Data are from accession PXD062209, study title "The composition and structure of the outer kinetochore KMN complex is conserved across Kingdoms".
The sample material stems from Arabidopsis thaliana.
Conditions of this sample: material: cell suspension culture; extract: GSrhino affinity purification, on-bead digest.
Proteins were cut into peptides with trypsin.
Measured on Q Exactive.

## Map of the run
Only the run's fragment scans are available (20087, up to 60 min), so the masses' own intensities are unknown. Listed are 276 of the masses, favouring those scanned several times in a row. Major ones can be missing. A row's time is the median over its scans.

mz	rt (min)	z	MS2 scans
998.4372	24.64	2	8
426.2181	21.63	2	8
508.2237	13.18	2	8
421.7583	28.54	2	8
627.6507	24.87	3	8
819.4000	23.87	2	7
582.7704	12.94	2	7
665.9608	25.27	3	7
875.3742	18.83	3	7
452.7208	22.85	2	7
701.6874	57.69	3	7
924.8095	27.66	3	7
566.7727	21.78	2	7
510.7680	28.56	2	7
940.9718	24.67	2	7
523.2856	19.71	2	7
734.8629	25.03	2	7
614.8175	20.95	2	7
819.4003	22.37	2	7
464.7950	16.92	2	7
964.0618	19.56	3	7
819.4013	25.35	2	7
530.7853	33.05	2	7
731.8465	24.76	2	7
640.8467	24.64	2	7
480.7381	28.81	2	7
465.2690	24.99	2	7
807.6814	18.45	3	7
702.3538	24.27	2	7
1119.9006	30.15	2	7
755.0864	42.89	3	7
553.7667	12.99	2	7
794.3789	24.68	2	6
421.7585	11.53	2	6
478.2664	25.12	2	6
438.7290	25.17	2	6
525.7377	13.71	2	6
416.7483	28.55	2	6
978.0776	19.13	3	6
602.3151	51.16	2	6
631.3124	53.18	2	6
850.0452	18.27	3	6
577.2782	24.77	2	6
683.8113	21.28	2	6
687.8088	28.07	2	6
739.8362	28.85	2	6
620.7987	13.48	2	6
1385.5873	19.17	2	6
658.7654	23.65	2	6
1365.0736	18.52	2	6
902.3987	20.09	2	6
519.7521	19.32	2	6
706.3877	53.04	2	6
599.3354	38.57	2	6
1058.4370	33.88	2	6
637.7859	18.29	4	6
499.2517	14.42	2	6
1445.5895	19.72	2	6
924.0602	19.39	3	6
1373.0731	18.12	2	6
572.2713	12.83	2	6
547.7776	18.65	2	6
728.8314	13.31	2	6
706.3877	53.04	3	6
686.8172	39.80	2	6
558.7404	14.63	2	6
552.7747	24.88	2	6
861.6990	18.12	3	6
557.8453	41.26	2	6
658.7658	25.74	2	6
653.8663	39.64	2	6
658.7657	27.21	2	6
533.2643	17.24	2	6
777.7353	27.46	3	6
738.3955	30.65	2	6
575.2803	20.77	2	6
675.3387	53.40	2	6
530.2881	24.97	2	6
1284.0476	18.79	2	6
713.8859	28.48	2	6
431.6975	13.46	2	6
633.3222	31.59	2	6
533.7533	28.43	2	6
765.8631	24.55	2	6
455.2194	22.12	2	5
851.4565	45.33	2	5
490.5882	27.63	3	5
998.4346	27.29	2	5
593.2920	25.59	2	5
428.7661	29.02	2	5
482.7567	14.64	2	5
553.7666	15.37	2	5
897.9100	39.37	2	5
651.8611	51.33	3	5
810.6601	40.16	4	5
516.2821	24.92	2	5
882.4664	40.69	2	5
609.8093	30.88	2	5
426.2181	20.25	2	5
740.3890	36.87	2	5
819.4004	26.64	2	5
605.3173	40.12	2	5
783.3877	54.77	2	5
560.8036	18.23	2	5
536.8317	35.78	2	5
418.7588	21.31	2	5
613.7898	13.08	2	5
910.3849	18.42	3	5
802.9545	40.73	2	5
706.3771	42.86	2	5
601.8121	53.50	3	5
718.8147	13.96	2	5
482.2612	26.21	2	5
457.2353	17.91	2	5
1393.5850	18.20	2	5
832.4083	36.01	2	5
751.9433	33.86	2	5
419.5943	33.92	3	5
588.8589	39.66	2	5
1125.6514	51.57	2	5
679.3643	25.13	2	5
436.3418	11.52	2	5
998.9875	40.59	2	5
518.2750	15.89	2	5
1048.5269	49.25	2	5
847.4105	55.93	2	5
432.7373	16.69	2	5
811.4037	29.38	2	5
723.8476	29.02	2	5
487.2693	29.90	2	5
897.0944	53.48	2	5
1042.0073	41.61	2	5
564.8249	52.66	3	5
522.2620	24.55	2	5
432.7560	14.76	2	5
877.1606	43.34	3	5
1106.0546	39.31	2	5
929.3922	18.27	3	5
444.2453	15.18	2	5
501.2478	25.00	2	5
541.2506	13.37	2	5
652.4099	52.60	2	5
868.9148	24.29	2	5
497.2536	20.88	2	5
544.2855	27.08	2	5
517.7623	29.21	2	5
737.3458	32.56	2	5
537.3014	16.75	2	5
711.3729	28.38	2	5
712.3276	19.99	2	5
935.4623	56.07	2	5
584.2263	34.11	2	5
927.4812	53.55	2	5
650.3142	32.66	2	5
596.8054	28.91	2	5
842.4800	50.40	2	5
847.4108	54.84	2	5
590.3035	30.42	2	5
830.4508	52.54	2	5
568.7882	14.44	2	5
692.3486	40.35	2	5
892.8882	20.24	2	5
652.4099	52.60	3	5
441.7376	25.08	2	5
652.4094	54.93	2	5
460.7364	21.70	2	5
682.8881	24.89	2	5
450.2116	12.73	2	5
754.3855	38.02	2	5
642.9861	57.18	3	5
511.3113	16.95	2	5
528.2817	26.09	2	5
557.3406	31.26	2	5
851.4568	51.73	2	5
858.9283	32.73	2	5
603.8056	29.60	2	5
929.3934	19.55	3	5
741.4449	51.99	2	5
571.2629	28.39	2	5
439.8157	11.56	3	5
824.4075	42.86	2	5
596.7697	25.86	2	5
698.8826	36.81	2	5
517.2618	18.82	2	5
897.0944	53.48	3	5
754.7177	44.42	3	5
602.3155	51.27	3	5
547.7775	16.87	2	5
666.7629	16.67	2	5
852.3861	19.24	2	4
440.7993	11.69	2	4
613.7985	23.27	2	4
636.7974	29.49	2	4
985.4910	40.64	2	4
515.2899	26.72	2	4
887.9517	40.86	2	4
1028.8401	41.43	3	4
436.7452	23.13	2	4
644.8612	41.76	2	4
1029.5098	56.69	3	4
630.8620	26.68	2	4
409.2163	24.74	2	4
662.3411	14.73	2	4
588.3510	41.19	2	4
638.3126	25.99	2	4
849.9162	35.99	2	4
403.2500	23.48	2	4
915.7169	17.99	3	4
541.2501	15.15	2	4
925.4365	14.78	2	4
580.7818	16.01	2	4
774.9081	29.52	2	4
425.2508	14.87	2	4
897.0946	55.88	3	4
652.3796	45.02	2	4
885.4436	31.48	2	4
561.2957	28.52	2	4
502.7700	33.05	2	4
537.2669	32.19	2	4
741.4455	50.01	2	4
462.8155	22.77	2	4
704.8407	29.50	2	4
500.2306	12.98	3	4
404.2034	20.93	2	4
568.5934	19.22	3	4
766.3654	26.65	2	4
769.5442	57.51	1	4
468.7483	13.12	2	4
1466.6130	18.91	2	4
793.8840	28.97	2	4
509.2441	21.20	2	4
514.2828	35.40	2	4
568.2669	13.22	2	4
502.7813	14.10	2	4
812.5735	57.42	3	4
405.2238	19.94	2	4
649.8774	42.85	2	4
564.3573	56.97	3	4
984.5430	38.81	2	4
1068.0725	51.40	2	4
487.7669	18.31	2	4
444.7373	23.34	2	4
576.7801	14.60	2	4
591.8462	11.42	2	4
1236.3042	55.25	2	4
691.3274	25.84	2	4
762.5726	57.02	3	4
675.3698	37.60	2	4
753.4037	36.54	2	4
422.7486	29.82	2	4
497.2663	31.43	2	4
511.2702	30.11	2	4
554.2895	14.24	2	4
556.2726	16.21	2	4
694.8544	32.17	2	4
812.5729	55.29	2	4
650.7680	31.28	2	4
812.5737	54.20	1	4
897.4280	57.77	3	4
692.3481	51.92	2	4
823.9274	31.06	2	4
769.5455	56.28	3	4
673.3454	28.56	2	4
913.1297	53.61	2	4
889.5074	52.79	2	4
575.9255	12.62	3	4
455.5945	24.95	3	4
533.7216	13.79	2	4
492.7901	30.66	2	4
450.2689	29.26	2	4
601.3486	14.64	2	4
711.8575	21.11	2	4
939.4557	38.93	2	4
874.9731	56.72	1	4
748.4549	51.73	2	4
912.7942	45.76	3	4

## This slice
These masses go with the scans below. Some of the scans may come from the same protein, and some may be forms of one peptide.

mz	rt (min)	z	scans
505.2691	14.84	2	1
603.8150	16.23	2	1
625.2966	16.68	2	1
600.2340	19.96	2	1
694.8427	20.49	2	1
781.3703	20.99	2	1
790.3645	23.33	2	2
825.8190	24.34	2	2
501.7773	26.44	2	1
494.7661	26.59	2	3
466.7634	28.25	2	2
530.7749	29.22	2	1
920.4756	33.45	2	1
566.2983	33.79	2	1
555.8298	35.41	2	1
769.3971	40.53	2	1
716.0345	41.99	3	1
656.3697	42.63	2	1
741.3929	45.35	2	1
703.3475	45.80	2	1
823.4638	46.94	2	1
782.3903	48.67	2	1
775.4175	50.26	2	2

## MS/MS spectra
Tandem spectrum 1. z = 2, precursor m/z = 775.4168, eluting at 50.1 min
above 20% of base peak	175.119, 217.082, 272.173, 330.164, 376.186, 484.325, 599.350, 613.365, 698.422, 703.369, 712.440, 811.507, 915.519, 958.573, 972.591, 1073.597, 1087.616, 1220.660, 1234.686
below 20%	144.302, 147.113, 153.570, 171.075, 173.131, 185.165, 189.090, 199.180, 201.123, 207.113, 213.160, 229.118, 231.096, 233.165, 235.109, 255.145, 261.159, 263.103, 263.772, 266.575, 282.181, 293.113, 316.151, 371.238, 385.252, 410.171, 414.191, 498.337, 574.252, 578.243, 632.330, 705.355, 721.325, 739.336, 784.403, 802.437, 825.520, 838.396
Peptide: TDIFDFLVDIVPR [90%]
Source protein: Nuclear transcription factor Y subunit C-9 (NFYC9, Q8L4B2) (or a close relative)
Peak identities:
175.119  y1
185.165  int(LV-CO)
189.090  a2
201.123  int(DI-CO)
213.160  int(LV)
217.082  b2
229.118  int(DI)
233.165  int(IF-CO)
235.109  int(FD-CO)
255.145  y2-NH3
261.159  int(IF)
263.103  int(FD)
272.173  y2
330.164  b3
371.238  y3
376.186  int(DIF)
410.171  int(FDF)
484.325  y4
574.252  b5-H2O
599.350  y5
698.422  y6
721.325  b6-H2O
739.336  b6
811.507  y7
958.573  y8
1073.597  y9
1220.660  y10

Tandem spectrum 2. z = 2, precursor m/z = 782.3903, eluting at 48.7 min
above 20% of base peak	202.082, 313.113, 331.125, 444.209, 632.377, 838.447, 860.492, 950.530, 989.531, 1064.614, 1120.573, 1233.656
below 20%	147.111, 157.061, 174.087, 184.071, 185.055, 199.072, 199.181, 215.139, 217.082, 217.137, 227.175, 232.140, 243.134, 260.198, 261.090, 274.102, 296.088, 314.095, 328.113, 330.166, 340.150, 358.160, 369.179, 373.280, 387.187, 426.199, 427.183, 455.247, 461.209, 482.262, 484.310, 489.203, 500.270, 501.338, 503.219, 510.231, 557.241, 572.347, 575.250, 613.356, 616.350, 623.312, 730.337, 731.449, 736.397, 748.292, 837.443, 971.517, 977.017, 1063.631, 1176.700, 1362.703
Peptide: NSELMEEVMQLLK [99%]
Source protein: Adenylyl cyclase (DL3860C, Q1JPP0)
Peak identities:
147.111  y1
174.087  a2
184.071  b2-H2O
185.055  b2-NH3
199.072  int(SE-H2O)
199.181  int(LL-CO)
202.082  b2
215.139  int(EL-CO)
217.082  int(SE)
227.175  int(LL)
243.134  int(EL)
260.198  y2
261.090  int(ME)
313.113  b3-H2O
314.095  b3-NH3
330.166  int(SEL)
331.125  b3
340.150  int(EEV-H2O)
358.160  int(EEV)
373.280  y3
426.199  b4-H2O
427.183  b4-NH3
444.209  b4
461.209  int(SELM)
484.310  y4-NH3
489.203  int(MEEV)
501.338  y4
503.219  int(ELME)
557.241  b5-H2O
575.250  b5
632.377  y5
731.449  y6
860.492  y7
971.517  y8-H2O
989.531  y8
1120.573  y9
1233.656  y10
1362.703  y11
Looks chimeric with: SGELLLLTLIYDGR, 2+, precursor 781.94. Ions: y2 232.140, b3 274.102, b4 387.187, b5 500.270, y4 510.231, b6 613.356, y5 623.312, y6 736.397, y7 837.443, y8 950.530, y10 1176.700

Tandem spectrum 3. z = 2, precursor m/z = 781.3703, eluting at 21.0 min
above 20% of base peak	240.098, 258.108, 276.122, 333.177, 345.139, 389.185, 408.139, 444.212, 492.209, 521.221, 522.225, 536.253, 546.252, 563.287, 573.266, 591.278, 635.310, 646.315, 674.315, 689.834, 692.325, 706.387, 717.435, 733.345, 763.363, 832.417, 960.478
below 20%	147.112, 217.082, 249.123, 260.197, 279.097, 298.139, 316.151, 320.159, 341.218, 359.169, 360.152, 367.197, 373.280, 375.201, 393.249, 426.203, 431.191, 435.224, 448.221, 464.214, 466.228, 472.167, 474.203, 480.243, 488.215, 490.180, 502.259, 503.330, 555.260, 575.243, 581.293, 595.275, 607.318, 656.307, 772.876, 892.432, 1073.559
Peptide: no reliable match

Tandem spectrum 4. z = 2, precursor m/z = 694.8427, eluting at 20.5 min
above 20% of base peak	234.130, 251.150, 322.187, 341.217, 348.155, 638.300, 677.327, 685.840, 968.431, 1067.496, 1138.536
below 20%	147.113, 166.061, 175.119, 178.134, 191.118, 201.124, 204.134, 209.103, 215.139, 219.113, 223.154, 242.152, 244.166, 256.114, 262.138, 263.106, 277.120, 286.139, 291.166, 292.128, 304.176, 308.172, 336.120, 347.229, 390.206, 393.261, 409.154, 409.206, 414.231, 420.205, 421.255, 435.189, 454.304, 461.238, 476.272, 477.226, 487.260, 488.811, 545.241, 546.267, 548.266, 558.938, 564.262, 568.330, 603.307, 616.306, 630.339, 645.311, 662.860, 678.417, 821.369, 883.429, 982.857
Peptide: LHAVFEQSGESGK [99%]
Source protein: Phytochrome D (PHYD, P42497) (or a close relative)
Peak identities:
147.113  y1
204.134  y2
209.103  int(HA)
223.154  a2
251.150  b2
277.120  int(FE)
291.166  y3
304.176  b3-H2O
308.172  int(HAV)
322.187  b3
393.261  a4
420.205  y4
421.255  b4
477.226  y5
564.262  y6
638.300  y12++
685.840  p-H2O++
821.369  y8
968.431  y9
1067.496  y10
1138.536  y11

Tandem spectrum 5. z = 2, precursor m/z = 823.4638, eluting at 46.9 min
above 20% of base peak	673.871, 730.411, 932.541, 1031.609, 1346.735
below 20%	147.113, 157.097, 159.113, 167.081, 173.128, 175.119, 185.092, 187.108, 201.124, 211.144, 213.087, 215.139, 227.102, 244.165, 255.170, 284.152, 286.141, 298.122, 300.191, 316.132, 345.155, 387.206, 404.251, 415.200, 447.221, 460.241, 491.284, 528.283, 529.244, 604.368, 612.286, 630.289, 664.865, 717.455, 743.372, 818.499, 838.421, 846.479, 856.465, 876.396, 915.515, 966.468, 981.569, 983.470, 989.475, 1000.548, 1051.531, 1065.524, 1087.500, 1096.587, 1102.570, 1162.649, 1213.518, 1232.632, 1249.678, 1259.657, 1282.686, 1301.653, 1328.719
Peptide: SVIPSMVNTLLSSGLK [99%]
Source protein: Adenylyl cyclase (DL3860C, Q1JPP0)
Peak identities:
147.113  y1
157.097  int(PS-CO)
159.113  a2
167.081  int(PS-H2O)
173.128  int(LS-CO)
185.092  int(PS)
187.108  b2
201.124  int(LS)
211.144  int(IP)
215.139  int(TL)
298.122  int(PSM-H2O)
300.191  b3
316.132  int(PSM)
404.251  y4
415.200  int(PSMV)
491.284  y5
529.244  int(PSMVN)
604.368  y6
630.289  int(PSMVNT)
664.865  y13-H2O++
673.871  y13++
717.455  y7
730.411  y14++
818.499  y8
915.515  y9-NH3
932.541  y9
1031.609  y10
1162.649  y11
1249.678  y12
1328.719  y13-H2O
1346.735  y13

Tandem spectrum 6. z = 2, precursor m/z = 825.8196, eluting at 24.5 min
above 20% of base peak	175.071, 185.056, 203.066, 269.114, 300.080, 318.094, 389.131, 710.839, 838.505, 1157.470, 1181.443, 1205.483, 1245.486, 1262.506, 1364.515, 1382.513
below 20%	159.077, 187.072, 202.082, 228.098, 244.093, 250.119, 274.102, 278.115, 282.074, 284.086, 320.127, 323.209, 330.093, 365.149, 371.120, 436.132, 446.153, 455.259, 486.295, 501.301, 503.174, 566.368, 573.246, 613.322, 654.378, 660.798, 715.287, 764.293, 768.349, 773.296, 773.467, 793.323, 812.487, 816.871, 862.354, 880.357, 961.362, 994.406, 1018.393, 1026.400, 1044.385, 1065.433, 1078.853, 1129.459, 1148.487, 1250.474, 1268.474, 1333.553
Peptide: DSDAGGSSFHGYSNYS [99%]
Source protein: UBP1-associated proteins 1A (UBA1A, Q9SHZ6)
Peak identities:
159.077  int(DA-CO)
175.071  a2
185.056  b2-H2O
187.072  int(DA)
202.082  int(SN)
203.066  b2
244.093  int(DAG)
250.119  int(NY-CO)
269.114  y2
274.102  int(SDA)
278.115  int(NY)
300.080  b3-H2O
318.094  b3
365.149  y3-H2O
371.120  b4-H2O
389.131  b4
446.153  b5
503.174  b6
764.293  b15-H2O++
773.296  b15++
961.362  b10
1018.393  b11
1181.443  b12
1205.483  y11
1245.486  y12-NH3
1250.474  b13-H2O
1262.506  y12
1268.474  b13
1333.553  y13
1364.515  b14-H2O
1382.513  b14

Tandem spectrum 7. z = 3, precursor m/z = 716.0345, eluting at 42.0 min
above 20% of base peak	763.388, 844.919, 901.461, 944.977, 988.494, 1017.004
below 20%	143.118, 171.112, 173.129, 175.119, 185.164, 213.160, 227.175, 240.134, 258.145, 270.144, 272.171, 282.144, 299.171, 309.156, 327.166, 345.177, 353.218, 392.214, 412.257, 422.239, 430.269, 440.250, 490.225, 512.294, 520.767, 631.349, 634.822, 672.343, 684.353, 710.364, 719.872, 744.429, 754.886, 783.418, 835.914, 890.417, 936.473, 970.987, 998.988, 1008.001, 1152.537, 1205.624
Peptide: IGSSIYSAVVEAADRDVTHR [99%]
Source protein: UBP1-associated proteins 1A (UBA1A, Q9SHZ6)
Peak identities:
143.118  a2
171.112  b2
175.119  y1
240.134  b3-H2O
258.145  b3
327.166  b4-H2O
345.177  b4
392.214  y6++
440.250  b5-H2O
512.294  y4
520.767  y9++
634.822  y11++
684.353  y12++
710.364  p-NH3+++
719.872  y13++
763.388  y14++
783.418  y6
835.914  y15-H2O++
844.919  y15++
901.461  y16++
944.977  y17++
988.494  y18++
1008.001  y19-H2O++
1017.004  y19++
1152.537  y10-NH3

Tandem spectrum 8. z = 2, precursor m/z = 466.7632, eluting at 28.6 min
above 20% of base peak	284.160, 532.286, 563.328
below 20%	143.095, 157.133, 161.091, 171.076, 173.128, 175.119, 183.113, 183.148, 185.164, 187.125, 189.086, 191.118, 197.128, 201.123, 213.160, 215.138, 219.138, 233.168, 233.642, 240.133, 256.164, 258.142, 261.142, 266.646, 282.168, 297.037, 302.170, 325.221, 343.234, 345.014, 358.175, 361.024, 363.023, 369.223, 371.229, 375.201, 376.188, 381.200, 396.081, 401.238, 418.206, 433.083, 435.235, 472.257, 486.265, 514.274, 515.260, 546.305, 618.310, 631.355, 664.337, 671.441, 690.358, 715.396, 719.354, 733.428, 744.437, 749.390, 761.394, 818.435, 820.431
Peptide: not identified

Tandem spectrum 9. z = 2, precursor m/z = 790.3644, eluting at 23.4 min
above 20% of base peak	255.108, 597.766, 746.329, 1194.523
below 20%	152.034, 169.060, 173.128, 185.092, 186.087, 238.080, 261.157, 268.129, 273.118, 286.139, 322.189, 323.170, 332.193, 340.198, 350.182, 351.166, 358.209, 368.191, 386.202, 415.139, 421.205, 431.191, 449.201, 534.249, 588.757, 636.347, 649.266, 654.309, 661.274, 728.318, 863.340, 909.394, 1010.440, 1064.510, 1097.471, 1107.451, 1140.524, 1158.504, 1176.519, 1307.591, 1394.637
Peptide: GQSLPSTYPDSDAGGK [99%]
Source protein: UBP1-associated proteins 1A (UBA1A, Q9SHZ6)
Peak identities:
169.060  b2-NH3
185.092  int(PS)
186.087  b2
255.108  b3-H2O
261.157  y3
268.129  int(PST-H2O)
273.118  b3
286.139  int(PST)
332.193  y4
358.209  a4
368.191  b4-H2O
386.202  b4
449.201  int(PSTY)
534.249  y6
588.757  y12-H2O++
597.766  y12++
654.309  y13++
728.318  y8-H2O
746.329  y8
909.394  y9
1010.440  y10
1097.471  y11
1176.519  y12-H2O
1194.523  y12
1394.637  y14

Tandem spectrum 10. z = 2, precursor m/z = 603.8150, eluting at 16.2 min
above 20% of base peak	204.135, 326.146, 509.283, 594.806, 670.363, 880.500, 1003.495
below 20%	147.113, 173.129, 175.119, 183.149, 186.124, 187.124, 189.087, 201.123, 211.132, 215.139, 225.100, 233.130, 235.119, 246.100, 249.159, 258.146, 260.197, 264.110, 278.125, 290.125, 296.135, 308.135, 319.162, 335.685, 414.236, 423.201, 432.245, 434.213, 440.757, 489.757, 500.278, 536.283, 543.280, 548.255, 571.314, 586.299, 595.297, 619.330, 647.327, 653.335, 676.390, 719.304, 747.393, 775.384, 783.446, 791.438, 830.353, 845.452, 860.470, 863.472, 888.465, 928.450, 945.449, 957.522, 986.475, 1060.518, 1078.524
Peptide: RYNNVQLDGK [99%]
Source protein: THO complex subunit 4B (ALY2, Q8L719)
Peak identities:
147.113  y1
186.124  y2-H2O
204.135  y2
319.162  y3
414.236  y4-H2O
432.245  y4
434.213  b3
543.280  y5-NH3
548.255  b4
594.806  p-H2O++
595.297  p-NH3++
619.330  a5
647.327  b5
747.393  a6
775.384  b6
860.470  a7
888.465  b7
986.475  b8-NH3
1003.495  b8
1060.518  b9

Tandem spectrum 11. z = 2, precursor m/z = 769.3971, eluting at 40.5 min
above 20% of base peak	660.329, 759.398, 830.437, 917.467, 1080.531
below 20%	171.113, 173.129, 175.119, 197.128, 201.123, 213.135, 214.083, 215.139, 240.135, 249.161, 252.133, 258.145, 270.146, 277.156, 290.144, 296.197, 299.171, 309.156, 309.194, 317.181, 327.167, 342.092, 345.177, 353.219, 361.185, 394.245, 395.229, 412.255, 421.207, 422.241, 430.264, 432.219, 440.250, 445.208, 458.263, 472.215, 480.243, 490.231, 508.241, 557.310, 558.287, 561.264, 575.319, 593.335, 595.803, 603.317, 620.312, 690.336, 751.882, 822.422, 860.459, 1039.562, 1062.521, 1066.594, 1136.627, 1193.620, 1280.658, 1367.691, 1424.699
Compared with scan 7, the neutral mass is about 608.30 Da lighter. Shared peaks include that scan's b2, b3, b4 and y1.
Peptide: IGSSIYSAVVEAADR [99%]
Source protein: UBP1-associated proteins 1A (UBA1A, Q9SHZ6)
Peak identities:
171.113  b2
173.129  int(SI-CO)
175.119  y1
201.123  int(SI)
240.135  b3-H2O
249.161  int(IY-CO)
258.145  b3
277.156  int(IY)
290.144  y2
317.181  a4
327.167  b4-H2O
345.177  b4
361.185  y3
421.207  int(YSAV)
430.264  a5
432.219  y4
440.250  b5-H2O
458.263  b5
561.264  y5
603.317  b6-H2O
660.329  y6
690.336  b7-H2O
759.398  y7
830.437  y8
860.459  b9-H2O
917.467  y9
1062.521  y10-H2O
1080.531  y10
1193.620  y11
1280.658  y12
1367.691  y13
1424.699  y14

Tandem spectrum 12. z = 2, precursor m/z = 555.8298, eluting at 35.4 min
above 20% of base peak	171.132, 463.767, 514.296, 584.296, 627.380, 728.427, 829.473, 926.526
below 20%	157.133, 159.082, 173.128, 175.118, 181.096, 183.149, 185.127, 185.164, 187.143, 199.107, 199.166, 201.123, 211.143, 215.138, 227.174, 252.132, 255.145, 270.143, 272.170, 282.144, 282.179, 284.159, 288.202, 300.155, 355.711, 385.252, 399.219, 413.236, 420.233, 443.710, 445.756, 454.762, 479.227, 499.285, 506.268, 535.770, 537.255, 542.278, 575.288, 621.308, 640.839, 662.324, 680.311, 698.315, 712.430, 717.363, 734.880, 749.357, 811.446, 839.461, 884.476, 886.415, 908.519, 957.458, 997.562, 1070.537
Peptide: IAPTTIEIPR [99%]
Source protein: Zinc finger CCCH domain-containing protein 19 (NERD, Q9SIV5)
Peak identities:
157.133  a2
175.118  y1
181.096  int(PT-H2O)
183.149  int(IP-CO)
185.127  b2
187.143  int(TI-CO)
199.107  int(PT)
211.143  int(IP)
215.138  int(TI)
252.132  int(APT-H2O)
255.145  y2-NH3
270.143  int(APT)
272.170  y2
282.144  int(PTT-H2O)
282.179  b3
300.155  int(PTT)
355.711  y6-H2O++
385.252  y3
413.236  int(PTTI)
454.762  y8-H2O++
463.767  y8++
499.285  y9++
514.296  y4
542.278  int(PTTIE)
627.380  y5
728.427  y6
829.473  y7
908.519  y8-H2O
926.526  y8
997.562  y9

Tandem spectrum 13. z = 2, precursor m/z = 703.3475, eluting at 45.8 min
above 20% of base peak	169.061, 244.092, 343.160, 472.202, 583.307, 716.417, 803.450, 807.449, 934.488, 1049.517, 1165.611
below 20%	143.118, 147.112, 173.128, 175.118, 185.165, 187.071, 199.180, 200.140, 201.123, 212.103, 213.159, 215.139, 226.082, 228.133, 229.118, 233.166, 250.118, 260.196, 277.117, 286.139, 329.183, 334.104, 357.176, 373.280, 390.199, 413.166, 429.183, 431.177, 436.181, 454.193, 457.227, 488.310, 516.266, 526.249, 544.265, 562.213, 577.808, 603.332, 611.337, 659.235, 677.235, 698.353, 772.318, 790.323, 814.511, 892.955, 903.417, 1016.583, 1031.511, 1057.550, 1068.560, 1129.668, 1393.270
Peptide: (ac)-SGGLDMSLDDIIK [99%]
Source protein: THO complex subunit 4B (ALY2, Q8L719)
Peak identities:
147.112  y1
169.061  b2-H2O
173.128  int(SL-CO)
187.071  b2
201.123  int(SL)
226.082  b3-H2O
228.133  int(GGL)
229.118  int(LD)
244.092  b3
260.196  y2
286.139  int(GLD)
329.183  a4
334.104  int(DMS)
343.160  int(GGLD)
357.176  b4
373.280  y3
431.177  int(SLDD)
454.193  b5-H2O
457.227  int(LDDI)
472.202  b5
488.310  y4
603.332  y5
716.417  y6
803.450  y7
934.488  y8
1031.511  y9-H2O
1049.517  y9

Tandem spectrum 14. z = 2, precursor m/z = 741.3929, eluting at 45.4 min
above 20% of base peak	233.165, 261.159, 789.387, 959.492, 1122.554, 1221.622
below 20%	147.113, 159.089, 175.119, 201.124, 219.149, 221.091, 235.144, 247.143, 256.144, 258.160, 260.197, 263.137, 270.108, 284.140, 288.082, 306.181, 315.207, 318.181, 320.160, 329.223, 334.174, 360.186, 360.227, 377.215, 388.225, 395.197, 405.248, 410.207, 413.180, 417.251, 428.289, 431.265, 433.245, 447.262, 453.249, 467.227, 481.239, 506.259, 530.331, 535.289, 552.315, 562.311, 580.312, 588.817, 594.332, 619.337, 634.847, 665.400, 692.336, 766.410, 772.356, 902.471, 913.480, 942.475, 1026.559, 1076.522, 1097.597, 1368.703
Peptide: IFVYGLPWETTR [99%]
Source protein: UBP1-associated proteins 1A (UBA1A, Q9SHZ6)
Peak identities:
159.089  imm(W)
175.119  y1
219.149  int(FV-CO)
221.091  int(YG)
233.165  a2
235.144  int(VY-CO)
247.143  int(FV)
256.144  int(PW-CO)
261.159  b2
263.137  int(VY)
284.140  int(PW)
320.160  int(VYG)
334.174  int(YGL)
360.186  y3-NH3
360.227  b3
377.215  y3
395.197  y6++
410.207  int(FVY)
413.180  int(PWE)
433.245  int(VYGL)
467.227  int(FVYG)
506.259  y4
552.315  a5
580.312  b5
692.336  y5
772.356  y6-NH3
789.387  y6
902.471  y7
942.475  y8-NH3
959.492  y8
1122.554  y9
1221.622  y10
1368.703  y11

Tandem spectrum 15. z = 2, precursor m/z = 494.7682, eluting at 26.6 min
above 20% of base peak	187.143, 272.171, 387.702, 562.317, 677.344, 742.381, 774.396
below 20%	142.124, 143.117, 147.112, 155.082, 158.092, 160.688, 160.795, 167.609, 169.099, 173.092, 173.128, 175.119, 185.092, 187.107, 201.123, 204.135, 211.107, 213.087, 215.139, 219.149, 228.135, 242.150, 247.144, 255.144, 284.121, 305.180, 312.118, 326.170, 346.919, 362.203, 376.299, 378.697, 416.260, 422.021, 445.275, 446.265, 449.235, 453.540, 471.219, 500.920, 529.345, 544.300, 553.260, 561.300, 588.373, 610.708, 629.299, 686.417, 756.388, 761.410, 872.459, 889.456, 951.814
Peptide: TLPDLSGTGK [99%]
Source protein: Pre-mRNA-processing factor 19 homolog 1 (PRP19A, Q94BR4) (or a close relative)
Peak identities:
147.112  y1
173.128  int(LS-CO)
185.092  int(PD-CO)
187.107  y2-NH3
187.143  a2
201.123  int(LS)
204.135  y2
213.087  int(PD)
215.139  b2
305.180  y3
326.170  int(LPD)
362.203  y4
378.697  y8-H2O++
387.702  y8++
449.235  y5
562.317  y6
677.344  y7
756.388  y8-H2O
774.396  y8

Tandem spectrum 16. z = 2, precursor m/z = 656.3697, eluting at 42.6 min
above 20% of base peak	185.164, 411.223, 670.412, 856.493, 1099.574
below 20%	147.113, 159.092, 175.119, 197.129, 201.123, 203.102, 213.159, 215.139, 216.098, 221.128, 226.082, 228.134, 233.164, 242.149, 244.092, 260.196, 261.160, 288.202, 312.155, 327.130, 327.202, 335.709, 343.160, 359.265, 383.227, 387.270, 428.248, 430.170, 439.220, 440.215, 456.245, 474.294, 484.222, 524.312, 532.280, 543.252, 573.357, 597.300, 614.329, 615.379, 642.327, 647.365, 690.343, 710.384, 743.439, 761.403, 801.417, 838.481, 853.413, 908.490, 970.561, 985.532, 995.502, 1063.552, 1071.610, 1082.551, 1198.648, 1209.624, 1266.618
Peptide: LVNEWPVDVIK [99%]
Source protein: Adenylyl cyclase (DL3860C, Q1JPP0)
Peak identities:
147.113  y1
159.092  imm(W)
185.164  a2
197.129  int(PV)
213.159  b2
216.098  int(NE-CO)
226.082  int(NE-H2O)
244.092  int(NE)
260.196  y2
312.155  int(PVD)
327.202  b3
335.709  y6++
343.160  int(VNE)
359.265  y3
411.223  int(PVDV)
428.248  a4
430.170  int(NEW)
439.220  b4-NH3
456.245  b4
474.294  y4
573.357  y5
614.329  a5
642.327  b5
647.365  p-H2O++
670.412  y6
838.481  y7-H2O
856.493  y7
985.532  y8
1082.551  y9-NH3
1099.574  y9
1198.648  y10

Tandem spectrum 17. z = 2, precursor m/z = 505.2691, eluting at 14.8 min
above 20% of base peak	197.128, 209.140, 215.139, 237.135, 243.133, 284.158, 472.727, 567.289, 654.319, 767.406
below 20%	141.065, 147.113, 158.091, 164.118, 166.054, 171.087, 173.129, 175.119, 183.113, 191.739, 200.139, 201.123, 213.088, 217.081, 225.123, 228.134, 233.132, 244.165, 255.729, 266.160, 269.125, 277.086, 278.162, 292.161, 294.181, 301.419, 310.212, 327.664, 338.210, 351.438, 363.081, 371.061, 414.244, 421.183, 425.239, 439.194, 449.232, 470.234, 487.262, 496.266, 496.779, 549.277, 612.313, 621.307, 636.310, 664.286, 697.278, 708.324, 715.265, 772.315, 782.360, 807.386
Peptide: EIISPGEHK [99%]
Source protein: AT-rich interactive domain-containing protein 3 (ARID3, Q940Y3)
Peak identities:
147.113  y1
173.129  int(IS-CO)
183.113  int(IS-H2O)
201.123  int(IS)
215.139  a2
225.123  b2-H2O
243.133  b2
266.160  y2-H2O
327.664  y6++
338.210  b3-H2O
421.183  int(PGEH)
425.239  b4-H2O
470.234  y4
496.266  p-H2O++
549.277  y5-H2O
567.289  y5
636.310  y6-H2O
654.319  y6
767.406  y7

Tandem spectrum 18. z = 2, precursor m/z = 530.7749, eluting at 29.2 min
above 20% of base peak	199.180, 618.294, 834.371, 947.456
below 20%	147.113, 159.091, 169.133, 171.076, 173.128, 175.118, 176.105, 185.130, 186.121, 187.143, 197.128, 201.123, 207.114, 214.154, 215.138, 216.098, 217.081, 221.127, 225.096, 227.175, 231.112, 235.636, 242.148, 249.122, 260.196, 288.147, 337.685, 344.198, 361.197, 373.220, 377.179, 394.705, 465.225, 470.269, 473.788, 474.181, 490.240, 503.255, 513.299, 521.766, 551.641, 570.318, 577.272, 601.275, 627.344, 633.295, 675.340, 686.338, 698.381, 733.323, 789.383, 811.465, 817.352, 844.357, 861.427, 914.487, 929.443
Peptide: ILTNANDSGR [60%]
Source protein: ARM repeat superfamily protein (At2g41830, F4ILW4), if the peptide is right
Peak identities:
175.118  y1
187.143  int(LT-CO)
197.128  int(LT-H2O)
199.180  a2
215.138  int(LT)
216.098  int(TN)
227.175  b2
465.225  y9-H2O++
513.299  b5
521.766  p-H2O++
601.275  y6-H2O
627.344  b6
733.323  y7
817.352  y8-NH3
834.371  y8
929.443  y9-H2O
947.456  y9

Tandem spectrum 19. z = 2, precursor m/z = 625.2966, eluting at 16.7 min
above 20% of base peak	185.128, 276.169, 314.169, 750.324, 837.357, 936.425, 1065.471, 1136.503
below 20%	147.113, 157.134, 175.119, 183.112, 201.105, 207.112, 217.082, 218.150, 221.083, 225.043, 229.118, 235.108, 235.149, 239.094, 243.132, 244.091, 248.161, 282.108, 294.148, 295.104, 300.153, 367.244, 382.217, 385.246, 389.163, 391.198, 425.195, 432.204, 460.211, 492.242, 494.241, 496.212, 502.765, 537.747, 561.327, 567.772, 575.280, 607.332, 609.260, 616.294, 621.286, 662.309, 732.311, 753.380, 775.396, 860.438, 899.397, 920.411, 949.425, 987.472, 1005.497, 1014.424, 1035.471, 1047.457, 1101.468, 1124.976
Peptide: IAEVSEETDTR [99%]
Source protein: Zinc finger CCCH domain-containing protein 19 (NERD, Q9SIV5)
Peak identities:
157.134  a2
175.119  y1
185.128  b2
217.082  int(SE)
229.118  int(EV)
276.169  y2
300.153  int(AEV)
314.169  b3
391.198  y3
460.211  y8-NH3++
492.242  y4
616.294  p-H2O++
621.286  y5
732.311  y6-H2O
750.324  y6
837.357  y7
936.425  y8
1047.457  y9-H2O
1065.471  y9
1136.503  y10

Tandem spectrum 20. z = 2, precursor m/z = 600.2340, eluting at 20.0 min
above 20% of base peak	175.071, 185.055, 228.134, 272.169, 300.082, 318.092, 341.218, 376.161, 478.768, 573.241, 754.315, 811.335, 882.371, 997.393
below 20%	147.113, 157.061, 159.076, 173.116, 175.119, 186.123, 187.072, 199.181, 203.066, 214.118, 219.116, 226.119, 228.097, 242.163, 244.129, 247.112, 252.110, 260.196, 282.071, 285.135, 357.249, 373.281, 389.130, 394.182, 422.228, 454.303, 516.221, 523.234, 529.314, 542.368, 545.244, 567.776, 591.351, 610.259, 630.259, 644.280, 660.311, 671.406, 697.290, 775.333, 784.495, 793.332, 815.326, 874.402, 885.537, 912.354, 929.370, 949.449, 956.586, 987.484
Relative to scan 6, the neutral mass is about 451.17 Da lighter. The peaks in common include scan 6's b2, b3 and b4. Moved by the same mass: that scan's y11 to 754.315 (y7 here), y12 to 811.335 (y8 here), y13 to 882.371 (y9 here).
Peptide: DSDAGGSSFHGY [99%]
Source protein: UBP1-associated proteins 1A (UBA1A, Q9SHZ6)
Peak identities:
159.076  int(DA-CO)
175.071  a2
185.055  b2-H2O
187.072  int(DA)
203.066  b2
285.135  int(FH)
300.082  b3-H2O
318.092  b3
376.161  y3
389.130  b4
523.234  y4
610.259  y5
697.290  y6
754.315  y7
793.332  y8-H2O
811.335  y8
882.371  y9
997.393  y10

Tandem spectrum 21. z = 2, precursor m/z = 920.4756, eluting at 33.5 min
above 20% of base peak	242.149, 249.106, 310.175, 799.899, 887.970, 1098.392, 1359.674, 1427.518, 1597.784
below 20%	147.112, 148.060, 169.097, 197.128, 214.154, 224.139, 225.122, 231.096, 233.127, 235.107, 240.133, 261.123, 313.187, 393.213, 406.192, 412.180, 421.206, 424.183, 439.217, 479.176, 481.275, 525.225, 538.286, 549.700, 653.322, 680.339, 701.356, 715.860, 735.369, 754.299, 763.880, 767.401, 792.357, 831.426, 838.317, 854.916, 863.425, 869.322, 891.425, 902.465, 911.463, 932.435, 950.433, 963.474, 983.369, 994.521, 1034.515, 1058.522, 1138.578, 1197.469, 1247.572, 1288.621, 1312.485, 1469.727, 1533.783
Peptide: IQAGPADKPM(ox)IYVEYK as its M+1 isotope [90%]
Source protein: Heat shock 70 kDa protein 1 (HSP70-1, P22953)
Peak identities:
147.112  y1
214.154  a2
224.139  b2-H2O
225.122  b2-NH3
242.149  b2
310.175  y2
313.187  b3
421.206  y3-H2O
439.217  y3
538.286  y4
653.322  b7
701.356  y5
735.369  y12++
763.880  y13++
831.426  y15-CH4SO++
854.916  y15-NH3++
863.425  y15++
887.970  p-CH4SO++
911.463  p-NH3++
994.521  y8-CH4SO
1058.522  y8
1138.578  b11
1469.727  y12
1533.783  y14-CH4SO
1597.784  y14

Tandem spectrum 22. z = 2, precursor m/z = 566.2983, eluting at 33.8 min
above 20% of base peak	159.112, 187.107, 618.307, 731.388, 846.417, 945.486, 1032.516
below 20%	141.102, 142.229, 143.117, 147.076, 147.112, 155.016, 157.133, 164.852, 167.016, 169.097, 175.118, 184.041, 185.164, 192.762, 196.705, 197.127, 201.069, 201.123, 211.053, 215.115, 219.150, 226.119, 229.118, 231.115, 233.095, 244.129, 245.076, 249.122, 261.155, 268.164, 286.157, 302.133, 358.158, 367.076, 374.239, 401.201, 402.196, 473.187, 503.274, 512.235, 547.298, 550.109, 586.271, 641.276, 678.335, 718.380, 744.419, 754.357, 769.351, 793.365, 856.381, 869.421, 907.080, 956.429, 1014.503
Peptide: VSVDLDELNK [99%]
Source protein: Adenylyl cyclase (DL3860C, Q1JPP0)
Peak identities:
147.112  y1
159.112  a2
169.097  b2-H2O
187.107  b2
201.123  int(DL-CO)
229.118  int(DL)
244.129  y2-NH3
245.076  int(DE)
261.155  y2
268.164  b3-H2O
302.133  int(SVD)
358.158  int(LDE)
374.239  y3
401.201  b4
473.187  int(DLDE)
618.307  y5
731.388  y6
846.417  y7
945.486  y8
1014.503  y9-H2O
1032.516  y9

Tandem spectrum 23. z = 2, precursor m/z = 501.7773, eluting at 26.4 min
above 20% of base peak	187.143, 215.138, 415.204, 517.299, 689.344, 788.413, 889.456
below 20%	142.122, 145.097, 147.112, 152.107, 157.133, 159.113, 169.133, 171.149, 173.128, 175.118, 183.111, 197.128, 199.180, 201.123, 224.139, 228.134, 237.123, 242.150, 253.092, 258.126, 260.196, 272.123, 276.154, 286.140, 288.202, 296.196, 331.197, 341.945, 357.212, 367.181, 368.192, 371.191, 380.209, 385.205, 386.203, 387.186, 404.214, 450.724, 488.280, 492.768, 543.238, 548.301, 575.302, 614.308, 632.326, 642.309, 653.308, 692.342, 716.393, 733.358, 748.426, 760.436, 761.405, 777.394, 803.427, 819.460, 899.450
Peptide: LTVGDIQEK [99%]
Source protein: Zinc finger CCCH domain-containing protein 19 (NERD, Q9SIV5)
Peak identities:
147.112  y1
173.128  int(TV-CO)
183.111  int(TV-H2O)
187.143  a2
197.128  b2-H2O
201.123  int(TV)
215.138  b2
242.150  int(IQ)
272.123  int(VGD)
276.154  y2
286.140  int(GDI)
296.196  b3-H2O
371.191  int(IQE)
385.205  int(VGDI)
386.203  y3-H2O
387.186  y3-NH3
404.214  y3
492.768  p-H2O++
517.299  y4
614.308  y5-H2O
632.326  y5
689.344  y6
788.413  y7
889.456  y8

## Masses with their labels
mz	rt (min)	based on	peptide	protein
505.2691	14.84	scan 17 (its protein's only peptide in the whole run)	EIISPGEHK	ARID3 (rests on one peptide)
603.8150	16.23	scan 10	RYNNVQLDGK	ALY2
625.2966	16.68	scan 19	IAEVSEETDTR	NERD
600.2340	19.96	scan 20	DSDAGGSSFHGY	UBA1A
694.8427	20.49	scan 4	LHAVFEQSGESGK	PHYD (or a close relative)
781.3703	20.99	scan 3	unknown	-
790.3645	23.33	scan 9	GQSLPSTYPDSDAGGK	UBA1A
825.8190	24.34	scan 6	DSDAGGSSFHGYSNYS	UBA1A
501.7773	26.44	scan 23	LTVGDIQEK	NERD
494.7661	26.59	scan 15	TLPDLSGTGK	PRP19A (or a close relative)
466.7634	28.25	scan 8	unknown	-
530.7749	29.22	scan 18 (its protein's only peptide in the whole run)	ILTNANDSGR (uncertain)	ARM repeat superfamily protein (F4ILW4), if the peptide is right (rests on one peptide)
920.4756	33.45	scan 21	IQAGPADKPM(ox)IYVEYK as its M+1 isotope	HSP70-1
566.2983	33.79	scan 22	VSVDLDELNK	Adenylyl cyclase (Q1JPP0)
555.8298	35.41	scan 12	IAPTTIEIPR	NERD
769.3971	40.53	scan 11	IGSSIYSAVVEAADR	UBA1A
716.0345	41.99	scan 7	IGSSIYSAVVEAADRDVTHR	UBA1A
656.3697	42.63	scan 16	LVNEWPVDVIK	Adenylyl cyclase (Q1JPP0)
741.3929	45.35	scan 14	IFVYGLPWETTR	UBA1A
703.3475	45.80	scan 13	(ac)-SGGLDMSLDDIIK	ALY2
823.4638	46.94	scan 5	SVIPSMVNTLLSSGLK	Adenylyl cyclase (Q1JPP0)
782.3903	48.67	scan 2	NSELMEEVMQLLK	Adenylyl cyclase (Q1JPP0)
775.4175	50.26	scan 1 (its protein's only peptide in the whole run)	TDIFDFLVDIVPR	NFYC9 (or a close relative) (rests on one peptide)

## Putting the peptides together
- Scans 2, 5, 16 and 22: 4 peptides of Adenylyl cyclase (DL3860C, Q1JPP0). These scans cover residues 198-210, 333-343 and 359-384 of its 390 residues.
- Scans 6, 7, 9, 11, 14 and 20: 6 peptides of UBP1-associated proteins 1A (UBA1A, Q9SHZ6). These scans cover residues 85-104, 106-117, 307-322 and 328-343 of its 343 residues.
- Scans 10 and 13: 2 peptides of THO complex subunit 4B (ALY2, Q8L719). These scans cover residues 2-14 and 167-176 of its 292 residues.
- Scans 12, 19 and 23: 3 peptides of Zinc finger CCCH domain-containing protein 19 (NERD, Q9SIV5). These scans cover residues 503-513, 1059-1067 and 1400-1409 of its 1773 residues.